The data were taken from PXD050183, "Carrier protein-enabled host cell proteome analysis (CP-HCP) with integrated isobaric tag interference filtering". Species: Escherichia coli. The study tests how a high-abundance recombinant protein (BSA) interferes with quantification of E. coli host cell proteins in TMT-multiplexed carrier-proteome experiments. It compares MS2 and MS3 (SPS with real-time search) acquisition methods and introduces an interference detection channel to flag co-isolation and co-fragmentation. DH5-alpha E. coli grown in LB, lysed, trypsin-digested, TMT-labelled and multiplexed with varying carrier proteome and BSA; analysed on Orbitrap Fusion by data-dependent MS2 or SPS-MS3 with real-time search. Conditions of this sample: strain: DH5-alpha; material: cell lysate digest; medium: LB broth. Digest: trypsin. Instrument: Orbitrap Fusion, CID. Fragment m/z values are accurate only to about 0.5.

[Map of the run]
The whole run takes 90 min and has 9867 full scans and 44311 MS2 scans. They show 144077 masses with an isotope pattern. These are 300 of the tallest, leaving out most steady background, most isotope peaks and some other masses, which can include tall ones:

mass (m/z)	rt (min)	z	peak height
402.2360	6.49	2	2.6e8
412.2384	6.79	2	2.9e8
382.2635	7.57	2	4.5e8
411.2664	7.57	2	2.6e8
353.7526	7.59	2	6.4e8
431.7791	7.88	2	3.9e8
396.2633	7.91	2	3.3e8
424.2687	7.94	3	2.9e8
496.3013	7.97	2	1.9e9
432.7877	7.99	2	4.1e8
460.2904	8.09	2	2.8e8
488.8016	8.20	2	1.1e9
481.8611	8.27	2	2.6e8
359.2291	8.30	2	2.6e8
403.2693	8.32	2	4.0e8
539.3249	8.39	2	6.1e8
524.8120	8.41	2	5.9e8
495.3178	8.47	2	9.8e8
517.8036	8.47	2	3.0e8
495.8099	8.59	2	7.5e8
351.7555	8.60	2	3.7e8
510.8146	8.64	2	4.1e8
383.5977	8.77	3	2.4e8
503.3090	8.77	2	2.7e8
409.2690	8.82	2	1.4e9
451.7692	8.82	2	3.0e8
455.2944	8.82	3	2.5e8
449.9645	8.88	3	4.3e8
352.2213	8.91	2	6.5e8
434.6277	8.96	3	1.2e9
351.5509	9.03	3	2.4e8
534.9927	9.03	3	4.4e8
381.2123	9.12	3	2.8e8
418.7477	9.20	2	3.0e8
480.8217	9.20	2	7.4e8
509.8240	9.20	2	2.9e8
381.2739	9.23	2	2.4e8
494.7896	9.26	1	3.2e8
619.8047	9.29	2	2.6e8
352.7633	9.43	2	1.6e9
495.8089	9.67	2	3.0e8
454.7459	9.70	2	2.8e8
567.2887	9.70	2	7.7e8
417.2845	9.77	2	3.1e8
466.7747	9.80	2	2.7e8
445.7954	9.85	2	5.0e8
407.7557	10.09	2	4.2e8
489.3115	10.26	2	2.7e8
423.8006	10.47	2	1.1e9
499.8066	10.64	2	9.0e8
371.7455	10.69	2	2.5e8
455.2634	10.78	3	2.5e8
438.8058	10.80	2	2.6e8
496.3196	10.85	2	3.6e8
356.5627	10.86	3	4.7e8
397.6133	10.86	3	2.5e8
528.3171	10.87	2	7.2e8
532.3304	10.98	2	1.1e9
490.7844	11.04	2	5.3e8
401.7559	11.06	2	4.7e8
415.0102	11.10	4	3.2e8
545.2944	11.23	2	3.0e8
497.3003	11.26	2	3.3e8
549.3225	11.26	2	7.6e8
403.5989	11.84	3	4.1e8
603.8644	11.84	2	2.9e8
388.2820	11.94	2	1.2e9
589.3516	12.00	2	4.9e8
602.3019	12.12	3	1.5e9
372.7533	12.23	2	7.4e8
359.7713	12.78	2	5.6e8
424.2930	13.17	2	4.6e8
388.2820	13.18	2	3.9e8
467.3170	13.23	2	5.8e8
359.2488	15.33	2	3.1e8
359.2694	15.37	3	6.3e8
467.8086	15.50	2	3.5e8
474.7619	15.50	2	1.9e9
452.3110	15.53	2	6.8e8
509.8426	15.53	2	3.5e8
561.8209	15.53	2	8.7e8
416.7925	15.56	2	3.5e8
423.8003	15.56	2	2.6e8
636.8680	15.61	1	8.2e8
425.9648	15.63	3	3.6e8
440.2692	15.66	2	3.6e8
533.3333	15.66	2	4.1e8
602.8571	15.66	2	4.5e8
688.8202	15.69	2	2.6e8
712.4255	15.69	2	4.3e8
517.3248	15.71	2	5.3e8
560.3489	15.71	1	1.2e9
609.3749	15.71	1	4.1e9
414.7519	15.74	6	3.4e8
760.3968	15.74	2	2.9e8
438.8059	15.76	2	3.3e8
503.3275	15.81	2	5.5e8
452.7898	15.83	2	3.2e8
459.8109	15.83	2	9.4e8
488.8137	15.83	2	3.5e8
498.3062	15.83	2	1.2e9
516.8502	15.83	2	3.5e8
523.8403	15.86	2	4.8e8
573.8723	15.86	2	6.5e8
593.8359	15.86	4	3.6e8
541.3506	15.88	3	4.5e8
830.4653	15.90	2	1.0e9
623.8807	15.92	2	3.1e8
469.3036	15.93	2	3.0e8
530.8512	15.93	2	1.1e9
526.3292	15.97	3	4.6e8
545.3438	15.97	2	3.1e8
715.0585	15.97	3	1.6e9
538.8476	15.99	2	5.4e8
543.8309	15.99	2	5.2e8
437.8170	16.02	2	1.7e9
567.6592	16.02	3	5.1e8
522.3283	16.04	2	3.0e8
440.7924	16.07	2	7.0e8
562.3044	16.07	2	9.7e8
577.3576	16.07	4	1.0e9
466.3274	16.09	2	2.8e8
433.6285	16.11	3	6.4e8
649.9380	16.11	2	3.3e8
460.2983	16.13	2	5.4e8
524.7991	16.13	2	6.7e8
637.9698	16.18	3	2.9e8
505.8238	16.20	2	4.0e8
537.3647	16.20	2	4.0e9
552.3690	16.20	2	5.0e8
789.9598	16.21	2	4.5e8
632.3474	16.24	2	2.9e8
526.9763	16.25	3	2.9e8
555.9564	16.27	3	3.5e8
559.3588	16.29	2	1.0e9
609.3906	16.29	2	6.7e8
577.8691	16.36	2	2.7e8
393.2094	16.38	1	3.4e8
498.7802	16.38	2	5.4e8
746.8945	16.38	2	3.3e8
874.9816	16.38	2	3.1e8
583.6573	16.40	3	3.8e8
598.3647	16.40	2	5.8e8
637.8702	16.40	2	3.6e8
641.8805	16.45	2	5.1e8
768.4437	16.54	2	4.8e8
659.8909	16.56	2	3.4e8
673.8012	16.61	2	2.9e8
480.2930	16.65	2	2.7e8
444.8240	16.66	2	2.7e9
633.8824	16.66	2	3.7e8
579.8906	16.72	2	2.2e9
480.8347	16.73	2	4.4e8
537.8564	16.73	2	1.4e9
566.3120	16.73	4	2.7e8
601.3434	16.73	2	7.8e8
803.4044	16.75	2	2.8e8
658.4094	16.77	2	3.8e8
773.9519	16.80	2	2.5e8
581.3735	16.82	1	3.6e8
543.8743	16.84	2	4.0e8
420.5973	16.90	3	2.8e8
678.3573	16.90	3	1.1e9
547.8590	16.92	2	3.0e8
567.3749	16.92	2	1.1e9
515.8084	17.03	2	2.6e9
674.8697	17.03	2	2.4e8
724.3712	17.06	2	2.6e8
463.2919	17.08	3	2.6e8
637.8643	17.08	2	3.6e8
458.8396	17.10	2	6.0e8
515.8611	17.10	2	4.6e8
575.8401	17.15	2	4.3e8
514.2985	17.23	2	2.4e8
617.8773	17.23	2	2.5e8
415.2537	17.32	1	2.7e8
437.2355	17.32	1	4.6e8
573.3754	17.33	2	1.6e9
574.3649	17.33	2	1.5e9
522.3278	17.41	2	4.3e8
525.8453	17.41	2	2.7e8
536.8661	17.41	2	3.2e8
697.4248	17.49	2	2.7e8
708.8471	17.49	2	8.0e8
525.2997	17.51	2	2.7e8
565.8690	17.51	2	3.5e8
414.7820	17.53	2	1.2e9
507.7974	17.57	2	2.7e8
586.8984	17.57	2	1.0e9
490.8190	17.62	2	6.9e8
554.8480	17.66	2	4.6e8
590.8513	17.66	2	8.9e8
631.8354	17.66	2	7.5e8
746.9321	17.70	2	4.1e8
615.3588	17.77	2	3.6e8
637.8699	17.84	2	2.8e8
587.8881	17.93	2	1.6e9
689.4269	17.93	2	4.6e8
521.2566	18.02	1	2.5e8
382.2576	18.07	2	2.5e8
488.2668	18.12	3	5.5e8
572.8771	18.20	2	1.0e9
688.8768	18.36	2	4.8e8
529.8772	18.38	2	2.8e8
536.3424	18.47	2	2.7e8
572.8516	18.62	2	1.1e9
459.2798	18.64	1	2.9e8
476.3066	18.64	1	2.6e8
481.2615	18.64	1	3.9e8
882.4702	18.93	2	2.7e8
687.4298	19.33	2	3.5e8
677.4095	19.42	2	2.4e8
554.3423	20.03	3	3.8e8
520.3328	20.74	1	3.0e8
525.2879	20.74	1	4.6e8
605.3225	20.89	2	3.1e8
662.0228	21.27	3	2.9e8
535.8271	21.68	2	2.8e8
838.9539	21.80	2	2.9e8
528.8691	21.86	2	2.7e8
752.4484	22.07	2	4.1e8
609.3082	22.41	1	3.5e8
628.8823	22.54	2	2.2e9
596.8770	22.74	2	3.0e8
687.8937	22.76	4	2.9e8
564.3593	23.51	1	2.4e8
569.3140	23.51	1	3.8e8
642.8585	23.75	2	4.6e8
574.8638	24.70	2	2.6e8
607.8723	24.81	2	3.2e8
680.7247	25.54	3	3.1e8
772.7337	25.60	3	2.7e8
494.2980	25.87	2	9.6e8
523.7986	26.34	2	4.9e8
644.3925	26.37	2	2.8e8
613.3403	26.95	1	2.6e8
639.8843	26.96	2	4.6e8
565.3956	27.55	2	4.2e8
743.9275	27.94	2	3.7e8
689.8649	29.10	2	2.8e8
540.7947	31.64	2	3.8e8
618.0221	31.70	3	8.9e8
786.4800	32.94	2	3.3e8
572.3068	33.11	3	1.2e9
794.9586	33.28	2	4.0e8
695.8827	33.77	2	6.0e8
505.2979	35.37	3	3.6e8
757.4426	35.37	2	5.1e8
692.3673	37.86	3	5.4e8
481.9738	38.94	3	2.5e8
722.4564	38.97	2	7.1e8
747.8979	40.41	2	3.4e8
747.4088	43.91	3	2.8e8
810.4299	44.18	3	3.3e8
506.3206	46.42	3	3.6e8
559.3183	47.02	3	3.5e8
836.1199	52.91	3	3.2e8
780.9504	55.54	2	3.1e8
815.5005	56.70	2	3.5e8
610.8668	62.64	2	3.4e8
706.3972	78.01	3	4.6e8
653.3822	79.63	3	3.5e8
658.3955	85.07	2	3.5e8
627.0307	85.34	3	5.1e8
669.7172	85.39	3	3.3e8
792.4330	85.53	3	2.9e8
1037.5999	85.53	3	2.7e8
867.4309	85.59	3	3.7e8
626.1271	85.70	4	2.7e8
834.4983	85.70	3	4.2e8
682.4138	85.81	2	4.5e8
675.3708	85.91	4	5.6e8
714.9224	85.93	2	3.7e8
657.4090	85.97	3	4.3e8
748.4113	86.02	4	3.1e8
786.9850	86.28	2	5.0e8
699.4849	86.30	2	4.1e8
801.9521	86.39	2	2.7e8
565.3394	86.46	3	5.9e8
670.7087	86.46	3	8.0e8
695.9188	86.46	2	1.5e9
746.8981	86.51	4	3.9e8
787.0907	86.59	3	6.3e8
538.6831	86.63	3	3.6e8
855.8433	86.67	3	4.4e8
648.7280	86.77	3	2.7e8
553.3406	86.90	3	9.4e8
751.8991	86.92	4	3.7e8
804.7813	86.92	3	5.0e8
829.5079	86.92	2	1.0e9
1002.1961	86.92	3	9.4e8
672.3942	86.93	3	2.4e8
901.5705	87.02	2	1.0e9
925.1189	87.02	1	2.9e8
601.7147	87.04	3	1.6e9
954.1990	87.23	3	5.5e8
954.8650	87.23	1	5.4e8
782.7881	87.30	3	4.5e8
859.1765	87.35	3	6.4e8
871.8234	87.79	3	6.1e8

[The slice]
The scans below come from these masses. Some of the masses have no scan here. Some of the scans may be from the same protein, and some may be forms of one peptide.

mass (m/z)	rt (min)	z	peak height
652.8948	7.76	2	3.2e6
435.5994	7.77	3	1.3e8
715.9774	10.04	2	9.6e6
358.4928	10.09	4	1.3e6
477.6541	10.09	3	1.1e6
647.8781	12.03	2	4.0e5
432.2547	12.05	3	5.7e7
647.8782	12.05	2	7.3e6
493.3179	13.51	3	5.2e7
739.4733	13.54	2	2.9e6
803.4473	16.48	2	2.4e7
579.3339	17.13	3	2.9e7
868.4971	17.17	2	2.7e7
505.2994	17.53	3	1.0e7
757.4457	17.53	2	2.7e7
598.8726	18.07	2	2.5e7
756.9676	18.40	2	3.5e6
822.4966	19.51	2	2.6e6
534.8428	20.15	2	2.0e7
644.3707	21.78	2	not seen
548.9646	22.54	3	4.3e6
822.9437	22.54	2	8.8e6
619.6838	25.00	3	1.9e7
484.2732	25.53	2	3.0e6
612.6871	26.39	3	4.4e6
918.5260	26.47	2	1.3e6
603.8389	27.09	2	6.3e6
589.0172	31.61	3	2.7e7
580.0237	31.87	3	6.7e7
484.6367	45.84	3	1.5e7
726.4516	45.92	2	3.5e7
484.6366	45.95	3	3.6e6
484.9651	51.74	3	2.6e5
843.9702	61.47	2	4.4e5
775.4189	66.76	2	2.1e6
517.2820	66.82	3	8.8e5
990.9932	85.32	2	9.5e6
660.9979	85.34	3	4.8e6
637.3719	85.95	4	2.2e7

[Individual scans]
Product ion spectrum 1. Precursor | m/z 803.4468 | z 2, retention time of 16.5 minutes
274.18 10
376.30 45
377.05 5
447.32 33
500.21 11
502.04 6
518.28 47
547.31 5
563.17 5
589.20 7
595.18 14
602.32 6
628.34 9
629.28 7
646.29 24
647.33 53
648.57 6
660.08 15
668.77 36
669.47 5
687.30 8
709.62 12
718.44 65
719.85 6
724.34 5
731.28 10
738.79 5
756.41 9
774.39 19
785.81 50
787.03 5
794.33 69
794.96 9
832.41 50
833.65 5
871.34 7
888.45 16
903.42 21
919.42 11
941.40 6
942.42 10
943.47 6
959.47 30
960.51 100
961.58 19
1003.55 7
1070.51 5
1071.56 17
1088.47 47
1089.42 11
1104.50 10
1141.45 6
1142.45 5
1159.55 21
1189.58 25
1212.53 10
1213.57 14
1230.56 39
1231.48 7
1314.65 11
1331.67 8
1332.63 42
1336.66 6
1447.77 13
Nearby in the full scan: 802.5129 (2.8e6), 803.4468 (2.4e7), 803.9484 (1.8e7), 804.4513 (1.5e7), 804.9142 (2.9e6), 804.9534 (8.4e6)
Interpreted peaks:
ion	m/z
y8	960.51
prec-H2O 2+	794.33
y5	718.44
y4	647.33
y6	832.41
y9 or b11	1088.47
y3 or b5	518.28
y1	376.30
b13	1230.56
y11 2+	668.77
y2	447.32
b10	959.47
y10	1189.58
b6	646.29
b12	1159.55
y7	903.42
y8 M+1	961.58
b8	774.39
y9-NH3 or b11-NH3	1071.56
b9	888.45
y10 2+	595.18
b13-NH3	1213.57
b5-H2O	500.21
b10-NH3	942.42
b13-H2O	1212.53
b6-H2O	628.34
b8-H2O	756.41
b9-NH3	871.34
b13 M+1	1231.48
y11	1336.66
b10-H2O	941.40
b12-H2O	1141.45
Ranked matches:
- VAVFTQGANAEAAK[+229.1629] (confidence 0.99)

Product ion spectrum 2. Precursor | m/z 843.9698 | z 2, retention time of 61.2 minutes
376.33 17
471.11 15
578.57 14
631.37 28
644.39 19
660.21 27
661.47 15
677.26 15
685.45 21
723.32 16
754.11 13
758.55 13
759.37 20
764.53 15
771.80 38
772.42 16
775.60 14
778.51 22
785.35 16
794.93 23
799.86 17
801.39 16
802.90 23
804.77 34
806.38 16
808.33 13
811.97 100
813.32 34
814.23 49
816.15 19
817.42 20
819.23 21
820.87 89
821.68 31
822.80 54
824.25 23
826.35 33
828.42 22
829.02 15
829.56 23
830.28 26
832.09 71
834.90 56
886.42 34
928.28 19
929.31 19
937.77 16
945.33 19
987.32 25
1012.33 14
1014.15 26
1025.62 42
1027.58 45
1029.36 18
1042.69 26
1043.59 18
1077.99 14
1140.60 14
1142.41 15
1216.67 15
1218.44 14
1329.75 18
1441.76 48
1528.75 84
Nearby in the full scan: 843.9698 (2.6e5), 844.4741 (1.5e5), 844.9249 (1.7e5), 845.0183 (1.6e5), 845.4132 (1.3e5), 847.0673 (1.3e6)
Interpreted peaks:
ion	m/z
prec-H2O 2+	834.90
b12	1441.76
y10	1027.58
b4	660.21
b6	830.28
b5	759.37
y6	644.39
b7	929.31
y9	928.28
y11	1142.41
y7	758.55
Ranked matches:
- [+229.1629]-ESVDVAVNLGIDAR (confidence 0.99)

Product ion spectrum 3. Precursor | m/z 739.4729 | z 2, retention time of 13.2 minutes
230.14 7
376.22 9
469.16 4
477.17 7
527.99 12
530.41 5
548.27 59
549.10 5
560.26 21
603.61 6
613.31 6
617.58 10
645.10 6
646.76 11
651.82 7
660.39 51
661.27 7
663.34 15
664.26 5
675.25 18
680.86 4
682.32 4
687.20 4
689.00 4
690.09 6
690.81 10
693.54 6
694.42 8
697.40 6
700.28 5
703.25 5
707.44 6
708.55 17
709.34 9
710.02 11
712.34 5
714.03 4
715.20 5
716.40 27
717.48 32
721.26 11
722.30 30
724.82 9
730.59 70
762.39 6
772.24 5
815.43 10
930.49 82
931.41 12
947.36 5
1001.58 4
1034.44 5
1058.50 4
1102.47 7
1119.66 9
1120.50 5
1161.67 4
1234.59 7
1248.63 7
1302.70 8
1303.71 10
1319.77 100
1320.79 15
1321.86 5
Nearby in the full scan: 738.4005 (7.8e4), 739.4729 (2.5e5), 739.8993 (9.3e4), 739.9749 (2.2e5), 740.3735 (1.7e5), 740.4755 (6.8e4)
Interpreted peaks:
ion	m/z
b4	930.49
prec-H2O 2+	730.59
y3	548.27
b2	716.40
y6 2+	560.26
y4	663.34
b4 M+1	931.41
b3	815.43
y6	1119.66
y1	376.22
b6	1102.47
y2	477.17
y5	762.39
y6 M+1	1120.50
y3 M+1	549.10
y4 M+1	664.26
b5	1001.58
Ranked matches:
- [+229.1629]-EK[+229.1629]VDATK[+229.1629] (confidence 0.99)

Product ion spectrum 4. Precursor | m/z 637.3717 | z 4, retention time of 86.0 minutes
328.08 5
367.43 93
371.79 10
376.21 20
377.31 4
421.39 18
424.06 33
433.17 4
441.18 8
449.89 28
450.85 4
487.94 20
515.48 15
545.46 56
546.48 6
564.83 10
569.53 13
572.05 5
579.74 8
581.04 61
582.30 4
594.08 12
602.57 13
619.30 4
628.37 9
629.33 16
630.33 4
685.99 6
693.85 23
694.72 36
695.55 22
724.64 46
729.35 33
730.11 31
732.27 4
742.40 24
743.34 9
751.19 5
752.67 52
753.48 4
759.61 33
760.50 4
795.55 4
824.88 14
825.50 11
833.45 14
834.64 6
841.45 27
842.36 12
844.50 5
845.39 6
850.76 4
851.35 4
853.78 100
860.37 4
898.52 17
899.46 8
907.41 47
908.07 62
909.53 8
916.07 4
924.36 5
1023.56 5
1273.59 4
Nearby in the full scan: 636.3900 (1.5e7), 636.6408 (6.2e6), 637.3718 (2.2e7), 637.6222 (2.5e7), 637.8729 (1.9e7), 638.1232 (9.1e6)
Interpreted peaks:
ion	m/z
y11 2+	853.78
y2 2+	367.43
y6 2+	581.04
y5 2+	545.46
b16 2+	907.41
b13 2+	729.35
y9 2+	759.61
y3 2+	424.06
b8 2+	449.89
b7	841.45
b6	742.40
b12 2+	693.85
y4 2+	487.94
y1	376.21
b7 2+	421.39
b8	898.52
b5	629.33
b9 2+	515.48
y10 2+	824.88
y11 3+	569.53
y12 3+	602.57
b7 M+1	842.36
b6 2+	371.79
b6 M+1	743.34
b8 M+1	899.46
b10 2+	579.74
y11-H2O 2+	844.50
b5 M+1	630.33
b11	1273.59
y1 M+1	377.31
Ranked matches:
- [+229.1629]-AAGAELVGMEDLADQIK[+229.1629]K[+229.1629] (confidence 0.99)

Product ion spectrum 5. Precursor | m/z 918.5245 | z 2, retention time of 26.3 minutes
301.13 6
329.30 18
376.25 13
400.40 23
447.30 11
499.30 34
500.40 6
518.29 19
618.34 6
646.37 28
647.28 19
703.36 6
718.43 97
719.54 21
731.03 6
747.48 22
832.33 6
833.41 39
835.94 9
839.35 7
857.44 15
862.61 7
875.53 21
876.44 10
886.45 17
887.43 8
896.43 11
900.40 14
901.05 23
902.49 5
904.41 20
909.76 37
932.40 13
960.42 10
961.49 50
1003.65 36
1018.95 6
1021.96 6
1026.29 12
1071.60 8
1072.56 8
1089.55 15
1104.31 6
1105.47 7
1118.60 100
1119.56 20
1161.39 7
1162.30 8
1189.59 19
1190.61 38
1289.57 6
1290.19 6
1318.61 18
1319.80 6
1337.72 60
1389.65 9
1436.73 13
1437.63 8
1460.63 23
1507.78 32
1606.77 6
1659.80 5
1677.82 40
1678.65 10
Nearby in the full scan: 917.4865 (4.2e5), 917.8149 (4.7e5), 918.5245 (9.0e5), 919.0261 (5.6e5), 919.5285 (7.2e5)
Compared with scan 1, the neutral mass is about 230.16 Da heavier. The peaks in common include that scan's y1, y2 and y5. Shifted by that mass: scan 1's b9 to 1118.60, b10 to 1189.59, b12 to 1389.65, b13 to 1460.63, y8 to 1190.61 (y10 here).
Interpreted peaks:
ion	m/z
b9	1118.60
y5	718.43
y11	1337.72
y8	961.49
y6	833.41
y10	1190.61
prec-H2O 2+	909.76
b8	1003.65
b3	499.30
y13	1507.78
b4	646.37
b13	1460.63
b2	400.40
b5	747.48
y5 M+1	719.54
b6	875.53
b9 M+1	1119.56
y7	904.41
b10	1189.59
y3	518.29
b11	1318.61
b1	329.30
y7-H2O	886.45
y9	1089.55
b6-H2O	857.44
y12	1436.73
y1	376.25
b7	932.40
y2	447.30
b6 M+1	876.44
b12	1389.65
y9-NH3	1072.56
y12 M+1	1437.63
y9-H2O	1071.60
a4	618.34
a1	301.13
Ranked matches:
- [+229.1629]-VAVFTQGAN[+0.9840]AEAAK[+229.1629] (confidence 0.99)

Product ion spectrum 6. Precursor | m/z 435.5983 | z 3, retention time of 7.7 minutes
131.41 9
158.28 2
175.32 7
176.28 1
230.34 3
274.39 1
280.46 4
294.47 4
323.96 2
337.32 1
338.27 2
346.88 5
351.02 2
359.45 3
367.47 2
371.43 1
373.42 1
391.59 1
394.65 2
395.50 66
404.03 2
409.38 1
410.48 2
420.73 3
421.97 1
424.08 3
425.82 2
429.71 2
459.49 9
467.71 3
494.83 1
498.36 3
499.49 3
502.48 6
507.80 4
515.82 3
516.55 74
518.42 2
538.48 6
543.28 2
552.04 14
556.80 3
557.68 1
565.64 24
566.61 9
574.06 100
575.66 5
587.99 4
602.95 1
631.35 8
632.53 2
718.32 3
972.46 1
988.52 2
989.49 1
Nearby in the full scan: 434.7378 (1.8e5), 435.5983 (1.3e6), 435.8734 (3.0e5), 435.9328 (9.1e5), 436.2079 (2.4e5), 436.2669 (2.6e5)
Interpreted peaks:
ion	m/z
b5 2+	516.55
b3 2+	395.50
b6 2+	565.64
b4 2+	459.49
y5	631.35
y1	175.32
b1 2+	294.47
y6	718.32
y5 M+1	632.53
Ranked matches:
- [+229.1629]-K[+229.1629]SDQNVR (confidence 0.99)

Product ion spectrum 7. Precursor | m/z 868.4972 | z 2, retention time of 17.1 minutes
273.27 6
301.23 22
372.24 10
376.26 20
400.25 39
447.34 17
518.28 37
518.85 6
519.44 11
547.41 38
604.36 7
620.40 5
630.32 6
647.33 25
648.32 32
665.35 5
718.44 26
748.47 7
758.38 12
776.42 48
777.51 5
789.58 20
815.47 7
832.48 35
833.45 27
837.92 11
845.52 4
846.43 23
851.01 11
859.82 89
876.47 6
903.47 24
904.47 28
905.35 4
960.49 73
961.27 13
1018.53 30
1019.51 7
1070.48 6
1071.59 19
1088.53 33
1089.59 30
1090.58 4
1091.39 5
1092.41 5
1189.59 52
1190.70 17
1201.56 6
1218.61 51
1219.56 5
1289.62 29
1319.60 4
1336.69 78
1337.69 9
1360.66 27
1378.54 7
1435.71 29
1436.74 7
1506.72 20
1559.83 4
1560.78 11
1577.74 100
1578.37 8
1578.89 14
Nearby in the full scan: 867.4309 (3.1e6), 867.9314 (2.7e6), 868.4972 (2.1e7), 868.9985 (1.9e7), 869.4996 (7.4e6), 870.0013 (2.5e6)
Relative to scan 1, the neutral mass is about 130.10 Da heavier. Recurring here: that scan's y2, y4, y5, y6, y7, y8, y10 and y11. Shifted by that mass: that scan's b6 to 776.42 (b5 here), b8 to 904.47 (b7 here), b9 to 1018.53 (b8 here), b10 to 1089.59 (b9 here), b12 to 1289.62 (b11 here).
Interpreted peaks:
ion	m/z
prec-H2O 2+	859.82
y11	1336.69
y8	960.49
y10	1189.59
b10	1218.61
b5	776.42
b2	400.25
b3	547.41
y3	518.28
y6	832.48
y9	1088.53
b4	648.32
b8	1018.53
b9	1089.59
b11	1289.62
y12	1435.71
b7	904.47
b6	833.45
b12	1360.66
y5	718.44
y4	647.33
y7	903.47
b1	301.23
y1	376.26
b9-H2O	1071.59
y2	447.34
y10 M+1	1190.70
b5-H2O	758.38
a2	372.24
y11 M+1	1337.69
y12 M+1	1436.74
a5	748.47
b8 M+1	1019.51
b10-NH3	1201.56
a1	273.27
a7	876.47
y9-H2O	1070.48
b10 M+1	1219.56
a4	620.40
b5 M+1	777.51
b9 M+1	1090.58
b7 M+1	905.35
y11-NH3	1319.60
Ranked matches:
- [+229.1629]-AVFTQGANAEAAK[+229.1629] (confidence 0.99)

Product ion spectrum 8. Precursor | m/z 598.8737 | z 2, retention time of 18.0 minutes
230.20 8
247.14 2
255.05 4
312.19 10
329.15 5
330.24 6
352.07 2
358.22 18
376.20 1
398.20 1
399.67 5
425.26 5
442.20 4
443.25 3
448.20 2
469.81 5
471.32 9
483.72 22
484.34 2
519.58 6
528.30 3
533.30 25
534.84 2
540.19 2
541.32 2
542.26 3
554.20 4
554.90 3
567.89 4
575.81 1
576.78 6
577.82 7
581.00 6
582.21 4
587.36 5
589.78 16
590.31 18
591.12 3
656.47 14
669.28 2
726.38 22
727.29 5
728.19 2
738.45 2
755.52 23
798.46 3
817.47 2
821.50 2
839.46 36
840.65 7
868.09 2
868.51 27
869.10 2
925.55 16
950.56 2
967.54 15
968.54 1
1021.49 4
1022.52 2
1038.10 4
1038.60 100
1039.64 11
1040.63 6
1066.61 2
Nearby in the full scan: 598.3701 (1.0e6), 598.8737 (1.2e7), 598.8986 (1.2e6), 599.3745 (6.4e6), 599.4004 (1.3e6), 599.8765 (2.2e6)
Interpreted peaks:
ion	m/z
y8	839.46
b6	868.51
b5	755.52
y7	726.38
b1	358.22
b7	925.55
prec-H2O 2+	589.78
b4	656.47
y3-NH3	312.19
b2	471.32
y8 M+1	840.65
a1	330.24
y7 M+1	727.29
y3	329.15
y4-NH3	425.26
y2-NH3	255.05
y4	442.20
b3	528.30
y5	541.32
Ranked matches:
- [+229.1629]-QLGQVLGPR (confidence 0.99)

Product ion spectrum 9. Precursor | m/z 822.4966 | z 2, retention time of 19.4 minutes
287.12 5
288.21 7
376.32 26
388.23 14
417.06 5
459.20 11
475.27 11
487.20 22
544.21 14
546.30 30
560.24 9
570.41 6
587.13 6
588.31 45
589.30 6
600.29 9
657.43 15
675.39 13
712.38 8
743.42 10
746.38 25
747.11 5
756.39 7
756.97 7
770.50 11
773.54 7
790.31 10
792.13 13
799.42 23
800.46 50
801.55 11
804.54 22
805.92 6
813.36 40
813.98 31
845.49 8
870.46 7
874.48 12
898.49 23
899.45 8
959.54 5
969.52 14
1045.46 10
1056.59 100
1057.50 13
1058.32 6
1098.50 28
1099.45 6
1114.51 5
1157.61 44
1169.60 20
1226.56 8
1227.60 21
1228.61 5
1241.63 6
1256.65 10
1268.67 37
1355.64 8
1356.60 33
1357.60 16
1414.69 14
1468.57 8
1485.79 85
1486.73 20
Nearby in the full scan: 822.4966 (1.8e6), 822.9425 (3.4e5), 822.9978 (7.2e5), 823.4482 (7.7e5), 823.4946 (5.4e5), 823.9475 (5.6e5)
Interpreted peaks:
ion	m/z
y8	1056.59
b4	588.31
y9	1157.61
prec-H2O 2+	813.36
b11	1268.67
y3	546.30
b9	1098.50
y1	376.32
y5	746.38
b7	898.49
b6	799.42
b3	487.20
b10	1169.60
a5 or y4-H2O	657.43
b2	388.23
b8	969.52
y4	675.39
y8 M+1	1057.50
y2	475.27
a3	459.20
y10	1256.65
a4	560.24
y6	845.49
b7 M+1	899.45
a7	870.46
b4 M+1	589.30
b9 M+1	1099.45
y7	959.54
b1	287.12
Ranked matches:
- [+229.1629]-GTVTPNVAEAVK[+229.1629] (confidence 0.99)

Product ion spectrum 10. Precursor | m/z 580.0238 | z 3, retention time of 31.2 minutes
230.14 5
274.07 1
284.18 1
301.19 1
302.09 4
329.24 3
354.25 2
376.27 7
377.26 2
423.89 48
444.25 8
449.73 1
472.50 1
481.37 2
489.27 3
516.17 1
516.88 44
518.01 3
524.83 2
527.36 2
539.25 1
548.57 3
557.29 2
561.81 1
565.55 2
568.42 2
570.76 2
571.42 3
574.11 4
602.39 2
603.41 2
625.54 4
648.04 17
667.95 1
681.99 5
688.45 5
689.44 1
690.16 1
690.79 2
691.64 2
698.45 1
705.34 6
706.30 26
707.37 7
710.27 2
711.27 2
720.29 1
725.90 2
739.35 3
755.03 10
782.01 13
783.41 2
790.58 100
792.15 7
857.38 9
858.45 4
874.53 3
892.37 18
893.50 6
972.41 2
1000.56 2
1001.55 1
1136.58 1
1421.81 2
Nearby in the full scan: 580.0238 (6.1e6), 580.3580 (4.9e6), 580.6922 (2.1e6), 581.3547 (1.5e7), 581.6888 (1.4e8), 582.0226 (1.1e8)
Interpreted peaks:
ion	m/z
y3 2+	423.89
y5 2+	516.88
b4	706.30
b6	892.37
y7 2+	648.04
b2	444.25
b4 M+1	707.37
y1	376.27
y8 2+	705.34
b6 M+1	893.50
b8 2+	681.99
b7 2+	625.54
y2	489.27
b1	329.24
y1 M+1	377.26
Ranked matches:
- [+229.1629]-VDFDADK[+229.1629]LK[+229.1629] (confidence 0.99)

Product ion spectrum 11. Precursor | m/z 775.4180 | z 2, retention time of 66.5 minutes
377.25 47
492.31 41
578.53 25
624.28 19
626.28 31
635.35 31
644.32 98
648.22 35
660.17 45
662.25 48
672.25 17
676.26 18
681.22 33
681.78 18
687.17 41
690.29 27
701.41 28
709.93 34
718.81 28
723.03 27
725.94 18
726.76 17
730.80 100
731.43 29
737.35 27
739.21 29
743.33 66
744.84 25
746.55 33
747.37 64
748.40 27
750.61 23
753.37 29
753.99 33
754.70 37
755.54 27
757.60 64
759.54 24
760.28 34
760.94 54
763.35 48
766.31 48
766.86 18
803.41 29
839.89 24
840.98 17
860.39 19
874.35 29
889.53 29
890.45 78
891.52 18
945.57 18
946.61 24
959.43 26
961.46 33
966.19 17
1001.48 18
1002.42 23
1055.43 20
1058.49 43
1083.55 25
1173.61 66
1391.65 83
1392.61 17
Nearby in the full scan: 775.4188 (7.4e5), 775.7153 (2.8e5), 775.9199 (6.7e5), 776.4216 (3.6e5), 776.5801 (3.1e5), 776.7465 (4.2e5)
Interpreted peaks:
ion	m/z
y11	1173.61
y7	747.37
prec-H2O 2+	766.31
y3 or b1	377.25
y10	1058.49
b2 or y4	492.31
b7	961.46
b5	803.41
y7 M+1	748.40
b4	690.29
y9	959.43
y8	860.39
y6	676.26
Ranked matches:
- [+229.1629]-FDVVIASPDAMR (confidence 0.99)

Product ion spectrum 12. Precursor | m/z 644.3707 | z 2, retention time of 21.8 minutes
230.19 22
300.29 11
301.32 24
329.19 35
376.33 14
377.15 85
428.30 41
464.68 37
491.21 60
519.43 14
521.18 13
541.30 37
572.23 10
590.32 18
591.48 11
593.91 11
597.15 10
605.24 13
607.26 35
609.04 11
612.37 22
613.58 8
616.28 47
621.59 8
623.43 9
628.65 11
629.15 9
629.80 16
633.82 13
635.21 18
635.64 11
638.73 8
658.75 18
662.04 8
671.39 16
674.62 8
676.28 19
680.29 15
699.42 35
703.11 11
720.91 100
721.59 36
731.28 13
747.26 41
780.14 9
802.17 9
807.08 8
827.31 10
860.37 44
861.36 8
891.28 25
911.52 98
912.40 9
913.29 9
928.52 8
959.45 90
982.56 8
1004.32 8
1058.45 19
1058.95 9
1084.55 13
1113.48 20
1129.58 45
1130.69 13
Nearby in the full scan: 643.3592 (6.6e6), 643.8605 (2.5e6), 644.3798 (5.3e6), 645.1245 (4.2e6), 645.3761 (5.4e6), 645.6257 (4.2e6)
Against scan 11, the neutral mass is about 262.09 Da lighter. Recurring here: scan 11's y6, y7, y8 and y9. Moved by the same mass: scan 11's b4 to 428.30 (b2 here), b5 to 541.30 (b3 here), b7 to 699.42 (b5 here).
Interpreted peaks:
ion	m/z
b7	911.52
y9	959.45
y3	377.15
y8	860.37
y7	747.26
b2	428.30
b3	541.30
b5	699.42
b1	329.19
b4	612.37
b9	1113.48
y6	676.28
prec-H2O 2+	635.21
a5	671.39
y5-NH3	572.23
b7 M+1	912.40
y8 M+1	861.36
b8	982.56
Ranked matches:
- [+229.1629]-VVIASPDAMR (confidence 0.99)

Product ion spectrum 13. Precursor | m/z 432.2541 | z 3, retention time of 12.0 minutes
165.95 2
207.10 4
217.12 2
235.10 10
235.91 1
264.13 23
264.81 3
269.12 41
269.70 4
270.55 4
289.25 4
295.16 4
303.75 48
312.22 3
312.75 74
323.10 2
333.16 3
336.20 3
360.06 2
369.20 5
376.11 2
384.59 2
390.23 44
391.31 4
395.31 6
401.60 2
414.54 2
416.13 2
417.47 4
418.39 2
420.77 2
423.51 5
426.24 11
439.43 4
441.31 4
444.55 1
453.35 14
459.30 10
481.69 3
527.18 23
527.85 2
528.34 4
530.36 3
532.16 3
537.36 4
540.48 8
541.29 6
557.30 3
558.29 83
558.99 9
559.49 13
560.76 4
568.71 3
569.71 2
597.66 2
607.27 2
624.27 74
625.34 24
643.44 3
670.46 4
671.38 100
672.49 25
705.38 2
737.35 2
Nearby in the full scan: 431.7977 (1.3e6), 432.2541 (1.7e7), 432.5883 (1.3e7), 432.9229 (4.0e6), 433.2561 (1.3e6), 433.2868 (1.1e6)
Interpreted peaks:
ion	m/z
b5	671.38
b4	558.29
y6	624.27
y6 2+	312.75
y6-H2O 2+	303.75
y4	390.23
b5 M+1	672.49
y6 M+1	625.34
y5	527.18
y5 2+	264.13
b7 2+	453.35
prec-H2O 3+	426.24
b3	459.30
y7 2+	369.20
b10 2+	560.76
y4 M+1	391.31
y3	333.16
y7	737.35
Ranked matches:
- [+229.1629]-GATVLPHGTGR (confidence 0.99)

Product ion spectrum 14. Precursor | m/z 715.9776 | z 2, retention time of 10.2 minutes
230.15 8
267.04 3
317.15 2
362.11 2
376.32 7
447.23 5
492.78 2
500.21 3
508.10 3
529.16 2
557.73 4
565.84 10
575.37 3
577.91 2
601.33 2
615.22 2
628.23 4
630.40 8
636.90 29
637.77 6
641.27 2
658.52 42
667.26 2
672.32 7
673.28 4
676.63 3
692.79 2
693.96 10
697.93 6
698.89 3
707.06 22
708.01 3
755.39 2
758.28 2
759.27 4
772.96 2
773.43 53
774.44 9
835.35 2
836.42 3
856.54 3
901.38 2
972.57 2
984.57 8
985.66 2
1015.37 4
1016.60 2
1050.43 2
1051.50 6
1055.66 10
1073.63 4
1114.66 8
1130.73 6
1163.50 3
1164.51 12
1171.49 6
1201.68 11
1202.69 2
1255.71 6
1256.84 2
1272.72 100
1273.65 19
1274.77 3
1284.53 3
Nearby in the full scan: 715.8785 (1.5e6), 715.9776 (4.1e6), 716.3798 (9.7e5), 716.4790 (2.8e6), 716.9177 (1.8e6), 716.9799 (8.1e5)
Interpreted peaks:
ion	m/z
y5	773.43
b2	658.52
prec-H2O 2+	707.06
y6 2+	565.84
b6	1055.66
y5 M+1	774.44
a2	630.40
b5	984.57
y1	376.32
y6	1130.73
y2	447.23
y3	575.37
b4	856.54
b5 M+1	985.66
Ranked matches:
- [+229.1629]-AK[+229.1629]PTQAK[+229.1629] (confidence 0.99)

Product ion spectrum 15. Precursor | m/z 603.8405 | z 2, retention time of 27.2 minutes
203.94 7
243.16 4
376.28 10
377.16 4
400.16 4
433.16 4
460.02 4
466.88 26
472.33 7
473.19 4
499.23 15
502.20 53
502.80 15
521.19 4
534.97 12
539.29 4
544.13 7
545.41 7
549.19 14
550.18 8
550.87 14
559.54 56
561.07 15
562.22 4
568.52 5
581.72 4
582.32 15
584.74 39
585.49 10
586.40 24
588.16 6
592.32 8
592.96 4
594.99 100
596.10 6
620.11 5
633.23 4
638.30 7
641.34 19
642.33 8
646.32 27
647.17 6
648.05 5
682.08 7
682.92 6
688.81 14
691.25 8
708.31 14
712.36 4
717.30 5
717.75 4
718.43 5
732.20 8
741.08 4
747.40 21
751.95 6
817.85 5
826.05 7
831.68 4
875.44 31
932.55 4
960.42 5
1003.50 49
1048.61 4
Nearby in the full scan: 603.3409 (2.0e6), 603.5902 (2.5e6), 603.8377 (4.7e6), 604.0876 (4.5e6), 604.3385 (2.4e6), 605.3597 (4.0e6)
Compared with scan 5, the neutral mass is about 629.37 Da lighter. Recurring here: that scan's b2, b3, b4, b5, b6, b7 and b8. Shifted by that mass: scan 5's y6 to 203.94 (y2 here), y10 to 561.07 (y6 here), y11 to 708.31 (y7 here).
Interpreted peaks:
ion	m/z
prec-H2O 2+	594.99
b8	1003.50
b6	875.44
b4	646.32
b5	747.40
y6	561.07
b3	499.23
y7	708.31
y7-NH3	691.25
y6-NH3	544.13
y2	203.94
b4 M+1	647.17
b2	400.16
y6 M+1	562.22
b7	932.55
Ranked matches:
- [+229.1629]-VAVFTQGANA (confidence 0.99)

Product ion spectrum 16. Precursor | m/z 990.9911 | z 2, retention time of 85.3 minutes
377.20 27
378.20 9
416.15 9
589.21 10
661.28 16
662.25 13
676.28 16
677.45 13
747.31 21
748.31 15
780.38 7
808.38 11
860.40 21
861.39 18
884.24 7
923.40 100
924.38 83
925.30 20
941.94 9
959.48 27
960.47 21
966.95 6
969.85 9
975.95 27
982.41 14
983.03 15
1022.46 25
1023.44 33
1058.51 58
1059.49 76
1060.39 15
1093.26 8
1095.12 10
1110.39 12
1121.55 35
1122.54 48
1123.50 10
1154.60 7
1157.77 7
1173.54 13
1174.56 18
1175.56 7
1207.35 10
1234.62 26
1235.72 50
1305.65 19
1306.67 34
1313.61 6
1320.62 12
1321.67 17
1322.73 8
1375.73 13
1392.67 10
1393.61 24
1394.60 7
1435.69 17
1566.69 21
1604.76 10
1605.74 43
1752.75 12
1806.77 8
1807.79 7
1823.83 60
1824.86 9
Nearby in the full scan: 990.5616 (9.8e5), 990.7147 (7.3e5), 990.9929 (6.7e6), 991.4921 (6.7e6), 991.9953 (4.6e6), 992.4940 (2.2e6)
Compared with scan 11, this peptide measures about 431.15 Da heavier. Shared peaks include scan 11's y6, y7, y8, y9, y10 and y11. Shifted by that mass: scan 11's b4 to 1121.55 (b8 here), b5 to 1234.62 (b9 here), b7 to 1392.67 (b11 here).
Interpreted peaks:
ion	m/z
b6	923.40
y10	1058.51
b8	1121.55
y9	959.48
y3	377.20
b9	1234.62
b7	1022.46
y8	860.40
y9 M+1	960.47
y7	747.31
b10	1305.65
b4	661.28
y6	676.28
b11-NH3	1375.73
y11	1173.54
y12	1320.62
b5	808.38
y5	589.21
b11	1392.67
b13	1604.76
y3 M+1	378.20
b2	416.15
b15	1806.77
b15 M+1	1807.79
a5	780.38
Ranked matches:
- [+229.1629]-GEMNFDVVIASPDAMR (confidence 0.99)

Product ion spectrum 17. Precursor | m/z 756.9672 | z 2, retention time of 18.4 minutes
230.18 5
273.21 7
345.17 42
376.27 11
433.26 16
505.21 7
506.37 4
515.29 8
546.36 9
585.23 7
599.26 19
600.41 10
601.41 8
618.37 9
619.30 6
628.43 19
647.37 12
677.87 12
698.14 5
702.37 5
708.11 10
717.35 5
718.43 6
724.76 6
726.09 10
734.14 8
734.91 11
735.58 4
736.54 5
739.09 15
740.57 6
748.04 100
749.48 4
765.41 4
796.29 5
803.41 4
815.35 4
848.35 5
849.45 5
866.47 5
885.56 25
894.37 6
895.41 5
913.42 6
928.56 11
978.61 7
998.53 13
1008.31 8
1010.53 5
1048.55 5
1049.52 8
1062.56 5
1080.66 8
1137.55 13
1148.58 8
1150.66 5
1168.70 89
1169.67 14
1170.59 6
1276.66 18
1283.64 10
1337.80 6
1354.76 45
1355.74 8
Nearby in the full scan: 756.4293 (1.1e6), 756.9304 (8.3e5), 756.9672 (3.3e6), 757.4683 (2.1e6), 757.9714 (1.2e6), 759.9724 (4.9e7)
Interpreted peaks:
ion	m/z
prec-H2O 2+	748.04
y9	1168.70
b1	345.17
y6	885.56
b4	628.43
y2	433.26
y9 M+1	1169.67
y7	998.53
b9	1137.55
y4	647.37
y1	376.27
y3	546.36
b3	515.29
b8	1080.66
b8-H2O	1062.56
b6	866.47
y9-H2O	1150.66
b5	765.41
Ranked matches:
- [+229.1629]-N[+0.9840]GIIHTTIGK[+229.1629] (confidence 0.99)

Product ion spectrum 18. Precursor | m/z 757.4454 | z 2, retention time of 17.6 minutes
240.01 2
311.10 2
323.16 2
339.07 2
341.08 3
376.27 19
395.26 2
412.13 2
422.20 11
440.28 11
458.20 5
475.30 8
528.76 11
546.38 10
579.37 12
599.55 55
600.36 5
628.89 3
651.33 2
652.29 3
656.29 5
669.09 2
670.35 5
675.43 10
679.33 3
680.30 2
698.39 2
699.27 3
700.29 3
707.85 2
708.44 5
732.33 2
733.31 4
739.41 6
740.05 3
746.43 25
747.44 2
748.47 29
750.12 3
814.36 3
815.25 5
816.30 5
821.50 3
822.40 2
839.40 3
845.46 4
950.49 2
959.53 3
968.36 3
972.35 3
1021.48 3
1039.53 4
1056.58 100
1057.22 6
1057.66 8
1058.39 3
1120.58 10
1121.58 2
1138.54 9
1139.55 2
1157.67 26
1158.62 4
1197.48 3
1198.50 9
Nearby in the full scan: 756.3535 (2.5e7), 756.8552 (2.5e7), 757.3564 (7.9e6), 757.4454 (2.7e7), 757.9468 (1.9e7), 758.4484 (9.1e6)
Relative to scan 9, this peptide measures about 130.10 Da lighter. Recurring here: scan 9's y2, y3, y4, y5, y6, y7, y8 and y9. Shifted by that mass: that scan's b4 to 458.20 (b5 here), b8 to 839.40 (b9 here), b9 to 968.36 (b10 here), b11 to 1138.54 (b12 here).
Interpreted peaks:
ion	m/z
y8	1056.58
prec-H2O 2+	748.47
y9	1157.67
y5	746.43
y1	376.27
y9 2+	579.37
b5-H2O	440.28
y8 2+	528.76
y4	675.43
y3	546.38
b12-H2O	1120.58
b12	1138.54
y2	475.30
b5	458.20
y6	845.46
y9 M+1	1158.62
y10 2+	628.89
b11-H2O	1021.48
b9	839.40
y11 2+	679.33
b7-NH3	652.29
b9-H2O	821.50
b10	968.36
y7	959.53
b10-H2O	950.49
b7-H2O	651.33
y12 2+	707.85
y5 M+1	747.44
Ranked matches:
- VGTVTPNVAEAVK[+229.1629] (confidence 0.99)

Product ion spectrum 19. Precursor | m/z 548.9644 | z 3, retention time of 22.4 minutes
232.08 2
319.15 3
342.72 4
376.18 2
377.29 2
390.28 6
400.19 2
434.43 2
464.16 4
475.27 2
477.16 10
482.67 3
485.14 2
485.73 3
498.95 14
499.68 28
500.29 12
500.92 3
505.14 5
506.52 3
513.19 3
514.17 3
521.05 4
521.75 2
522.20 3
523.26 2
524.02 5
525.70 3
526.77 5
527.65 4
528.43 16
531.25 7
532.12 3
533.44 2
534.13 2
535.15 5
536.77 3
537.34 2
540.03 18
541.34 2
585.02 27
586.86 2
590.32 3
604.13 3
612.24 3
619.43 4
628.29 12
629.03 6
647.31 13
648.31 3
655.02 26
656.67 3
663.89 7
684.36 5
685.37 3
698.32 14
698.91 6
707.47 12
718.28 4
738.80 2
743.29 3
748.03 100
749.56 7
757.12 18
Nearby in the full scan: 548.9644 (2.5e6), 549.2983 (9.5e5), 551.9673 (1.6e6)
Interpreted peaks:
ion	m/z
b15-H2O 2+	748.03
b9 2+	499.68
b11 2+	585.02
b13-H2O 2+	655.02
b15 2+	757.12
b10 2+	528.43
b14-H2O 2+	698.32
y7	647.31
b14 2+	707.47
b12 2+	628.29
y5	477.16
b6	684.36
y8	718.28
y7 M+1	648.31
y3	319.15
y6	590.32
b6 M+1	685.37
y2	232.08
Ranked matches:
- [+229.1629]-GAGVAVDQAGLSASVN (confidence 0.90)

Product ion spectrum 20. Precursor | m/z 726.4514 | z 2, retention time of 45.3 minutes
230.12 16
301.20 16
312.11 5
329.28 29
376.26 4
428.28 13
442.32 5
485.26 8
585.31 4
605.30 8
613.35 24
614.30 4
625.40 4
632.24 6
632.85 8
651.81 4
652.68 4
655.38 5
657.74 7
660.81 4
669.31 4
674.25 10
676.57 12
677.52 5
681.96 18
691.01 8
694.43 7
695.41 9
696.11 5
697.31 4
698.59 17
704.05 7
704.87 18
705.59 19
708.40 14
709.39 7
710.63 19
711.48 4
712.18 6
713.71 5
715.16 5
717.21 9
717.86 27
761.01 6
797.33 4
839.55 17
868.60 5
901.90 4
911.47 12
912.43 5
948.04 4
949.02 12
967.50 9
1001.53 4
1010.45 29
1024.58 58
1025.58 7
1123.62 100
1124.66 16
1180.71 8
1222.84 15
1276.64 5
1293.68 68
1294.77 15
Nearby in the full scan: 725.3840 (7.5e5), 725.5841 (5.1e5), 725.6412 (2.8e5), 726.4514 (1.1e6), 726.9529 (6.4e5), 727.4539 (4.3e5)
Compared with scan 8, the neutral mass is about 255.16 Da heavier. Shared peaks include that scan's y4 and y8. Moved by the same mass: scan 8's b1 to 613.35 (b4 here), b4 to 911.47 (b7 here), b5 to 1010.45 (b8 here), b7 to 1180.71 (b10 here).
Interpreted peaks:
ion	m/z
y11	1123.62
y10	1024.58
b1 or y3	329.28
b8	1010.45
b4	613.35
y8	839.55
y11 M+1	1124.66
a1	301.20
b5-H2O	708.40
b2	428.28
b7	911.47
y9	967.50
prec-H2O 2+	717.21
b3	485.26
b10	1180.71
y10 M+1	1025.58
b7 M+1	912.43
y3-NH3	312.11
y4	442.32
y6	669.31
b4 M+1	614.30
a4	585.31
Ranked matches:
- [+229.1629]-VVGQLGQVLGPR (confidence 0.99)

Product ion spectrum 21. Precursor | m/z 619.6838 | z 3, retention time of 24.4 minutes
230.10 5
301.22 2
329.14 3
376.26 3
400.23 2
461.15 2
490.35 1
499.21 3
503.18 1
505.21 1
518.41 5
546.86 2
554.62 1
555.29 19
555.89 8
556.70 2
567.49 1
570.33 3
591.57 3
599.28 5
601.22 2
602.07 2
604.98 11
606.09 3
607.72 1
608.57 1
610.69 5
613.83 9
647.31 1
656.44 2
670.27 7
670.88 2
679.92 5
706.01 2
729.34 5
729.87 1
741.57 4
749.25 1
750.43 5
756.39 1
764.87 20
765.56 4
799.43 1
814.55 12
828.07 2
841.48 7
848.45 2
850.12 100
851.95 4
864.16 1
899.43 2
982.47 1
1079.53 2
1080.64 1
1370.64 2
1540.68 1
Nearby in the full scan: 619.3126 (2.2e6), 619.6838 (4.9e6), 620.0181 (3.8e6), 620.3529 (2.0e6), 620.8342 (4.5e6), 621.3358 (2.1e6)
Relative to scan 5, the neutral mass is about 21.00 Da heavier. Shared peaks include that scan's b1, b3, y1 and y3. Shifted by that mass: scan 5's y8 to 982.47.
Interpreted peaks:
ion	m/z
y13 2+	764.87
y9 2+	555.29
prec-H2O 3+	613.83
b11 2+	670.27
y11 2+	679.92
y3	518.41
b13 2+	741.57
b1	329.14
y1	376.26
b3	499.21
b12 2+	706.01
y8	982.47
Ranked matches:
- [+229.1629]-VAVFTQGANAEAAK[+229.1629], carrying a sodium ion in place of a proton (+21.982 Da) at an undetermined site (confidence 0.90)

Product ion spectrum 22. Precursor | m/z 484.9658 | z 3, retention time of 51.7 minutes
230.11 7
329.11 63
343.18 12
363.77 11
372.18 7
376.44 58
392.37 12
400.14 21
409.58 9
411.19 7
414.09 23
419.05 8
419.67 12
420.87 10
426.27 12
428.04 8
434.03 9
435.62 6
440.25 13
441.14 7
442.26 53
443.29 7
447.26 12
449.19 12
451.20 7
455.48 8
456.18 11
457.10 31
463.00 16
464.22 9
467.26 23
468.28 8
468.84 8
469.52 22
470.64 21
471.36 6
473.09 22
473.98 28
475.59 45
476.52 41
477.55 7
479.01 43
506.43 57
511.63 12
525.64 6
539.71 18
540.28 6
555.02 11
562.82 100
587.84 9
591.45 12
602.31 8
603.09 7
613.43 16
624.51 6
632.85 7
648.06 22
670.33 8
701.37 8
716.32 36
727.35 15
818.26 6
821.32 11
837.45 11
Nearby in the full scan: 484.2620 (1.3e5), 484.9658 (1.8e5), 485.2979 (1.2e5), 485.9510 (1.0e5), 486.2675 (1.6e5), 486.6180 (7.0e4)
Interpreted peaks:
ion	m/z
y11 2+ or b9 2+	562.82
y3	329.11
b8 2+	506.43
y4	442.26
prec-H2O 3+	479.01
b7 2+	457.10
b3-H2O	467.26
b4	613.43
y7	727.35
b6 2+	392.37
b10 2+	591.45
b3-H2O M+1	468.28
y6	670.33
y4 M+1	443.29
Ranked matches:
- [+229.1629]-VVGQLGQ[+0.9840]VLGPR (confidence 0.90)

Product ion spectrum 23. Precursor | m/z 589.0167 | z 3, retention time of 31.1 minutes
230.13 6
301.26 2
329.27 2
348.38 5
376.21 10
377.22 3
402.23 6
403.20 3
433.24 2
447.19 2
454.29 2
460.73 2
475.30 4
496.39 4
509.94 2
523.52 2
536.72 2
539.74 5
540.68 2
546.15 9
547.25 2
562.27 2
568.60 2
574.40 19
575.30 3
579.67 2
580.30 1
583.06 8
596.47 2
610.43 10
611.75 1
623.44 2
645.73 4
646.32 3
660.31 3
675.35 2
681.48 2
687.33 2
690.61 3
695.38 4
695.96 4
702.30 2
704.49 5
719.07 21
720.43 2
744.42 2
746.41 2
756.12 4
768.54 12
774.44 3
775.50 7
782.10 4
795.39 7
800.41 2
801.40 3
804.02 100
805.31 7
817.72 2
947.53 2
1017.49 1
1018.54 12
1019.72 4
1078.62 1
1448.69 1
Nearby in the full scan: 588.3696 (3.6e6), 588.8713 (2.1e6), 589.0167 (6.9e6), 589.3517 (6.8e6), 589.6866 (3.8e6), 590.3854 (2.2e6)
Interpreted peaks: none made
Ranked matches: unidentified

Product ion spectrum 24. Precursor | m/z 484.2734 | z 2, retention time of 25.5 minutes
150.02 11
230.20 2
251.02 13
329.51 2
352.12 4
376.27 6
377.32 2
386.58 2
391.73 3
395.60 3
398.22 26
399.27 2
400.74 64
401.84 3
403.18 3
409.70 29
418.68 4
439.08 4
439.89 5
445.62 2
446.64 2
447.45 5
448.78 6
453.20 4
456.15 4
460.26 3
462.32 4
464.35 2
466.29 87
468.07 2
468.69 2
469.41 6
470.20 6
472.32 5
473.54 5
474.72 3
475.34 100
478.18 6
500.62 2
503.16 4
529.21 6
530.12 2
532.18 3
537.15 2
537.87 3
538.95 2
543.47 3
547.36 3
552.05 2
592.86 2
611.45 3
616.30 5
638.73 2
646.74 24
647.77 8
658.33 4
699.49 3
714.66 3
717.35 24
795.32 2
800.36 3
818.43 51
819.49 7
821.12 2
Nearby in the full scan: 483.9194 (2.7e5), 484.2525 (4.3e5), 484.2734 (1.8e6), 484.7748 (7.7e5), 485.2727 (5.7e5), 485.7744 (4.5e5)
Interpreted peaks:
ion	m/z
prec-H2O 2+	475.34
b6	818.43
b2-H2O	398.22
b5	717.35
y2	251.02
y1	150.02
b6 M+1	819.49
b3	529.21
b4	616.30
y4	439.08
y3	352.12
b6-H2O	800.36
b2-H2O M+1	399.27
b3 M+1	530.12
Ranked matches:
- [+229.1629]-VSISTTM (confidence 0.99)

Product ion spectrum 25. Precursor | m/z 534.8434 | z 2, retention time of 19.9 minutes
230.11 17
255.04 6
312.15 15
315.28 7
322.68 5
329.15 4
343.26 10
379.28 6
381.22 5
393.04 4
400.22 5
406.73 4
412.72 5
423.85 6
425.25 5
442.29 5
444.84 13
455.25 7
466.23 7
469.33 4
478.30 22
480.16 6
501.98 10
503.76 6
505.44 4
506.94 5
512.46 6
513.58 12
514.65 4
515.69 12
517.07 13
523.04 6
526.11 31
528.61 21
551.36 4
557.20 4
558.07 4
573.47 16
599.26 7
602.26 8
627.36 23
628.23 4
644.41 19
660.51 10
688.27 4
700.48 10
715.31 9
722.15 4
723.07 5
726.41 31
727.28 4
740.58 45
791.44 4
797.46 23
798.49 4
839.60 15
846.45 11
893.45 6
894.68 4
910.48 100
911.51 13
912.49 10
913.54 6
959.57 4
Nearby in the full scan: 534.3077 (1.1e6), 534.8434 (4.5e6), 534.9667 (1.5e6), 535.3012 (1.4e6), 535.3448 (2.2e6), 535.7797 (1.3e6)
Compared with scan 8, the neutral mass is about 128.06 Da lighter. Recurring here: scan 8's y3, y4 and y7. Shifted by that mass: scan 8's b2 to 343.26 (b1 here), b3 to 400.22 (b2 here), b5 to 627.36 (b4 here), b6 to 740.58 (b5 here), b7 to 797.46 (b6 here).
Interpreted peaks:
ion	m/z
b5	740.58
y7	726.41
prec-H2O 2+	526.11
b6	797.46
b4	627.36
y3-NH3	312.15
b1	343.26
a1	315.28
y4-NH3	425.25
y4	442.29
b2	400.22
y3	329.15
b4 M+1	628.23
y7 M+1	727.28
b6 M+1	798.49
Ranked matches:
- [+229.1629]-LGQVLGPR (confidence 0.99)

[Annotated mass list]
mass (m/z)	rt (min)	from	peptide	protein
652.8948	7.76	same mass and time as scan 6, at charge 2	[+229.1629]-K[+229.1629]SDQNVR	rplA
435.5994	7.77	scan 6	[+229.1629]-K[+229.1629]SDQNVR	rplA
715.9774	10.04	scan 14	[+229.1629]-AK[+229.1629]PTQAK[+229.1629]	rplA
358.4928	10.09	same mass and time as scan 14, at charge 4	[+229.1629]-AK[+229.1629]PTQAK[+229.1629]	rplA
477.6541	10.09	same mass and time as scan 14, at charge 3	[+229.1629]-AK[+229.1629]PTQAK[+229.1629]	rplA
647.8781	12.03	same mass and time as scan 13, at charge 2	[+229.1629]-GATVLPHGTGR	rplA
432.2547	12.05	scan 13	[+229.1629]-GATVLPHGTGR	rplA
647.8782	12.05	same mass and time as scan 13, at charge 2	[+229.1629]-GATVLPHGTGR	rplA
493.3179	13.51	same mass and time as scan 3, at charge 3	[+229.1629]-EK[+229.1629]VDATK[+229.1629]	rplA
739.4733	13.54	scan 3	[+229.1629]-EK[+229.1629]VDATK[+229.1629]	rplA
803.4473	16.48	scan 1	VAVFTQGANAEAAK[+229.1629]	rplA
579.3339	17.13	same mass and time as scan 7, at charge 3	[+229.1629]-AVFTQGANAEAAK[+229.1629]	rplA
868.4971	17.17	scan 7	[+229.1629]-AVFTQGANAEAAK[+229.1629]	rplA
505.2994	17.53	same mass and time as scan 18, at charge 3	VGTVTPNVAEAVK[+229.1629]	rplA
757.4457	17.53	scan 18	VGTVTPNVAEAVK[+229.1629]	rplA
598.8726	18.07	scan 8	[+229.1629]-QLGQVLGPR	rplA
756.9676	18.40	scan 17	[+229.1629]-N[+0.9840]GIIHTTIGK[+229.1629]	rplA
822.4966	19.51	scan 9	[+229.1629]-GTVTPNVAEAVK[+229.1629]	rplA
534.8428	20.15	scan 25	[+229.1629]-LGQVLGPR	rplA
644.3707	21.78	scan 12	[+229.1629]-VVIASPDAMR	rplA
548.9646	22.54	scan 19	[+229.1629]-GAGVAVDQAGLSASVN	rplA
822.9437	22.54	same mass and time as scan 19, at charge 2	[+229.1629]-GAGVAVDQAGLSASVN	rplA
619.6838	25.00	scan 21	[+229.1629]-VAVFTQGANAEAAK[+229.1629] + a sodium ion in place of a proton (+21.982 Da) (site open)	rplA
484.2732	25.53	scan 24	[+229.1629]-VSISTTM	rplA
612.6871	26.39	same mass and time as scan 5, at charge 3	[+229.1629]-VAVFTQGAN[+0.9840]AEAAK[+229.1629]	rplA
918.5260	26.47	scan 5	[+229.1629]-VAVFTQGAN[+0.9840]AEAAK[+229.1629]	rplA
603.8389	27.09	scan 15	[+229.1629]-VAVFTQGANA	rplA
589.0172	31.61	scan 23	unassigned	-
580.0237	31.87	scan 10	[+229.1629]-VDFDADK[+229.1629]LK[+229.1629]	rplA
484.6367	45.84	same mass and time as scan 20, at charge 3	[+229.1629]-VVGQLGQVLGPR	rplA
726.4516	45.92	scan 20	[+229.1629]-VVGQLGQVLGPR	rplA
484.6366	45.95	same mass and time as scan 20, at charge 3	[+229.1629]-VVGQLGQVLGPR	rplA
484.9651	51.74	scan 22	[+229.1629]-VVGQLGQ[+0.9840]VLGPR	rplA
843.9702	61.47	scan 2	[+229.1629]-ESVDVAVNLGIDAR	rplA
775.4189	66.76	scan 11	[+229.1629]-FDVVIASPDAMR	rplA
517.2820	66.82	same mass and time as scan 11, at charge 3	[+229.1629]-FDVVIASPDAMR	rplA
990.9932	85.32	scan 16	[+229.1629]-GEMNFDVVIASPDAMR	rplA
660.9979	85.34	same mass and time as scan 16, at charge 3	[+229.1629]-GEMNFDVVIASPDAMR	rplA
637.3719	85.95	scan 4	[+229.1629]-AAGAELVGMEDLADQIK[+229.1629]K[+229.1629]	rplA

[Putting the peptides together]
- Scans 1, 2, 3, 4, 5, 6, 7, 8, 9, 10, 11, 12, 13, 14, 15, 16, 17, 18, 19, 20, 21, 22, 24 and 25: 21 peptides of Large ribosomal subunit protein uL1 (rplA, P0A7L2). These scans cover residues 13-19, 40-71, 75-134, 142-154, 168-186, 199-205 and 212-234 of its 234 residues.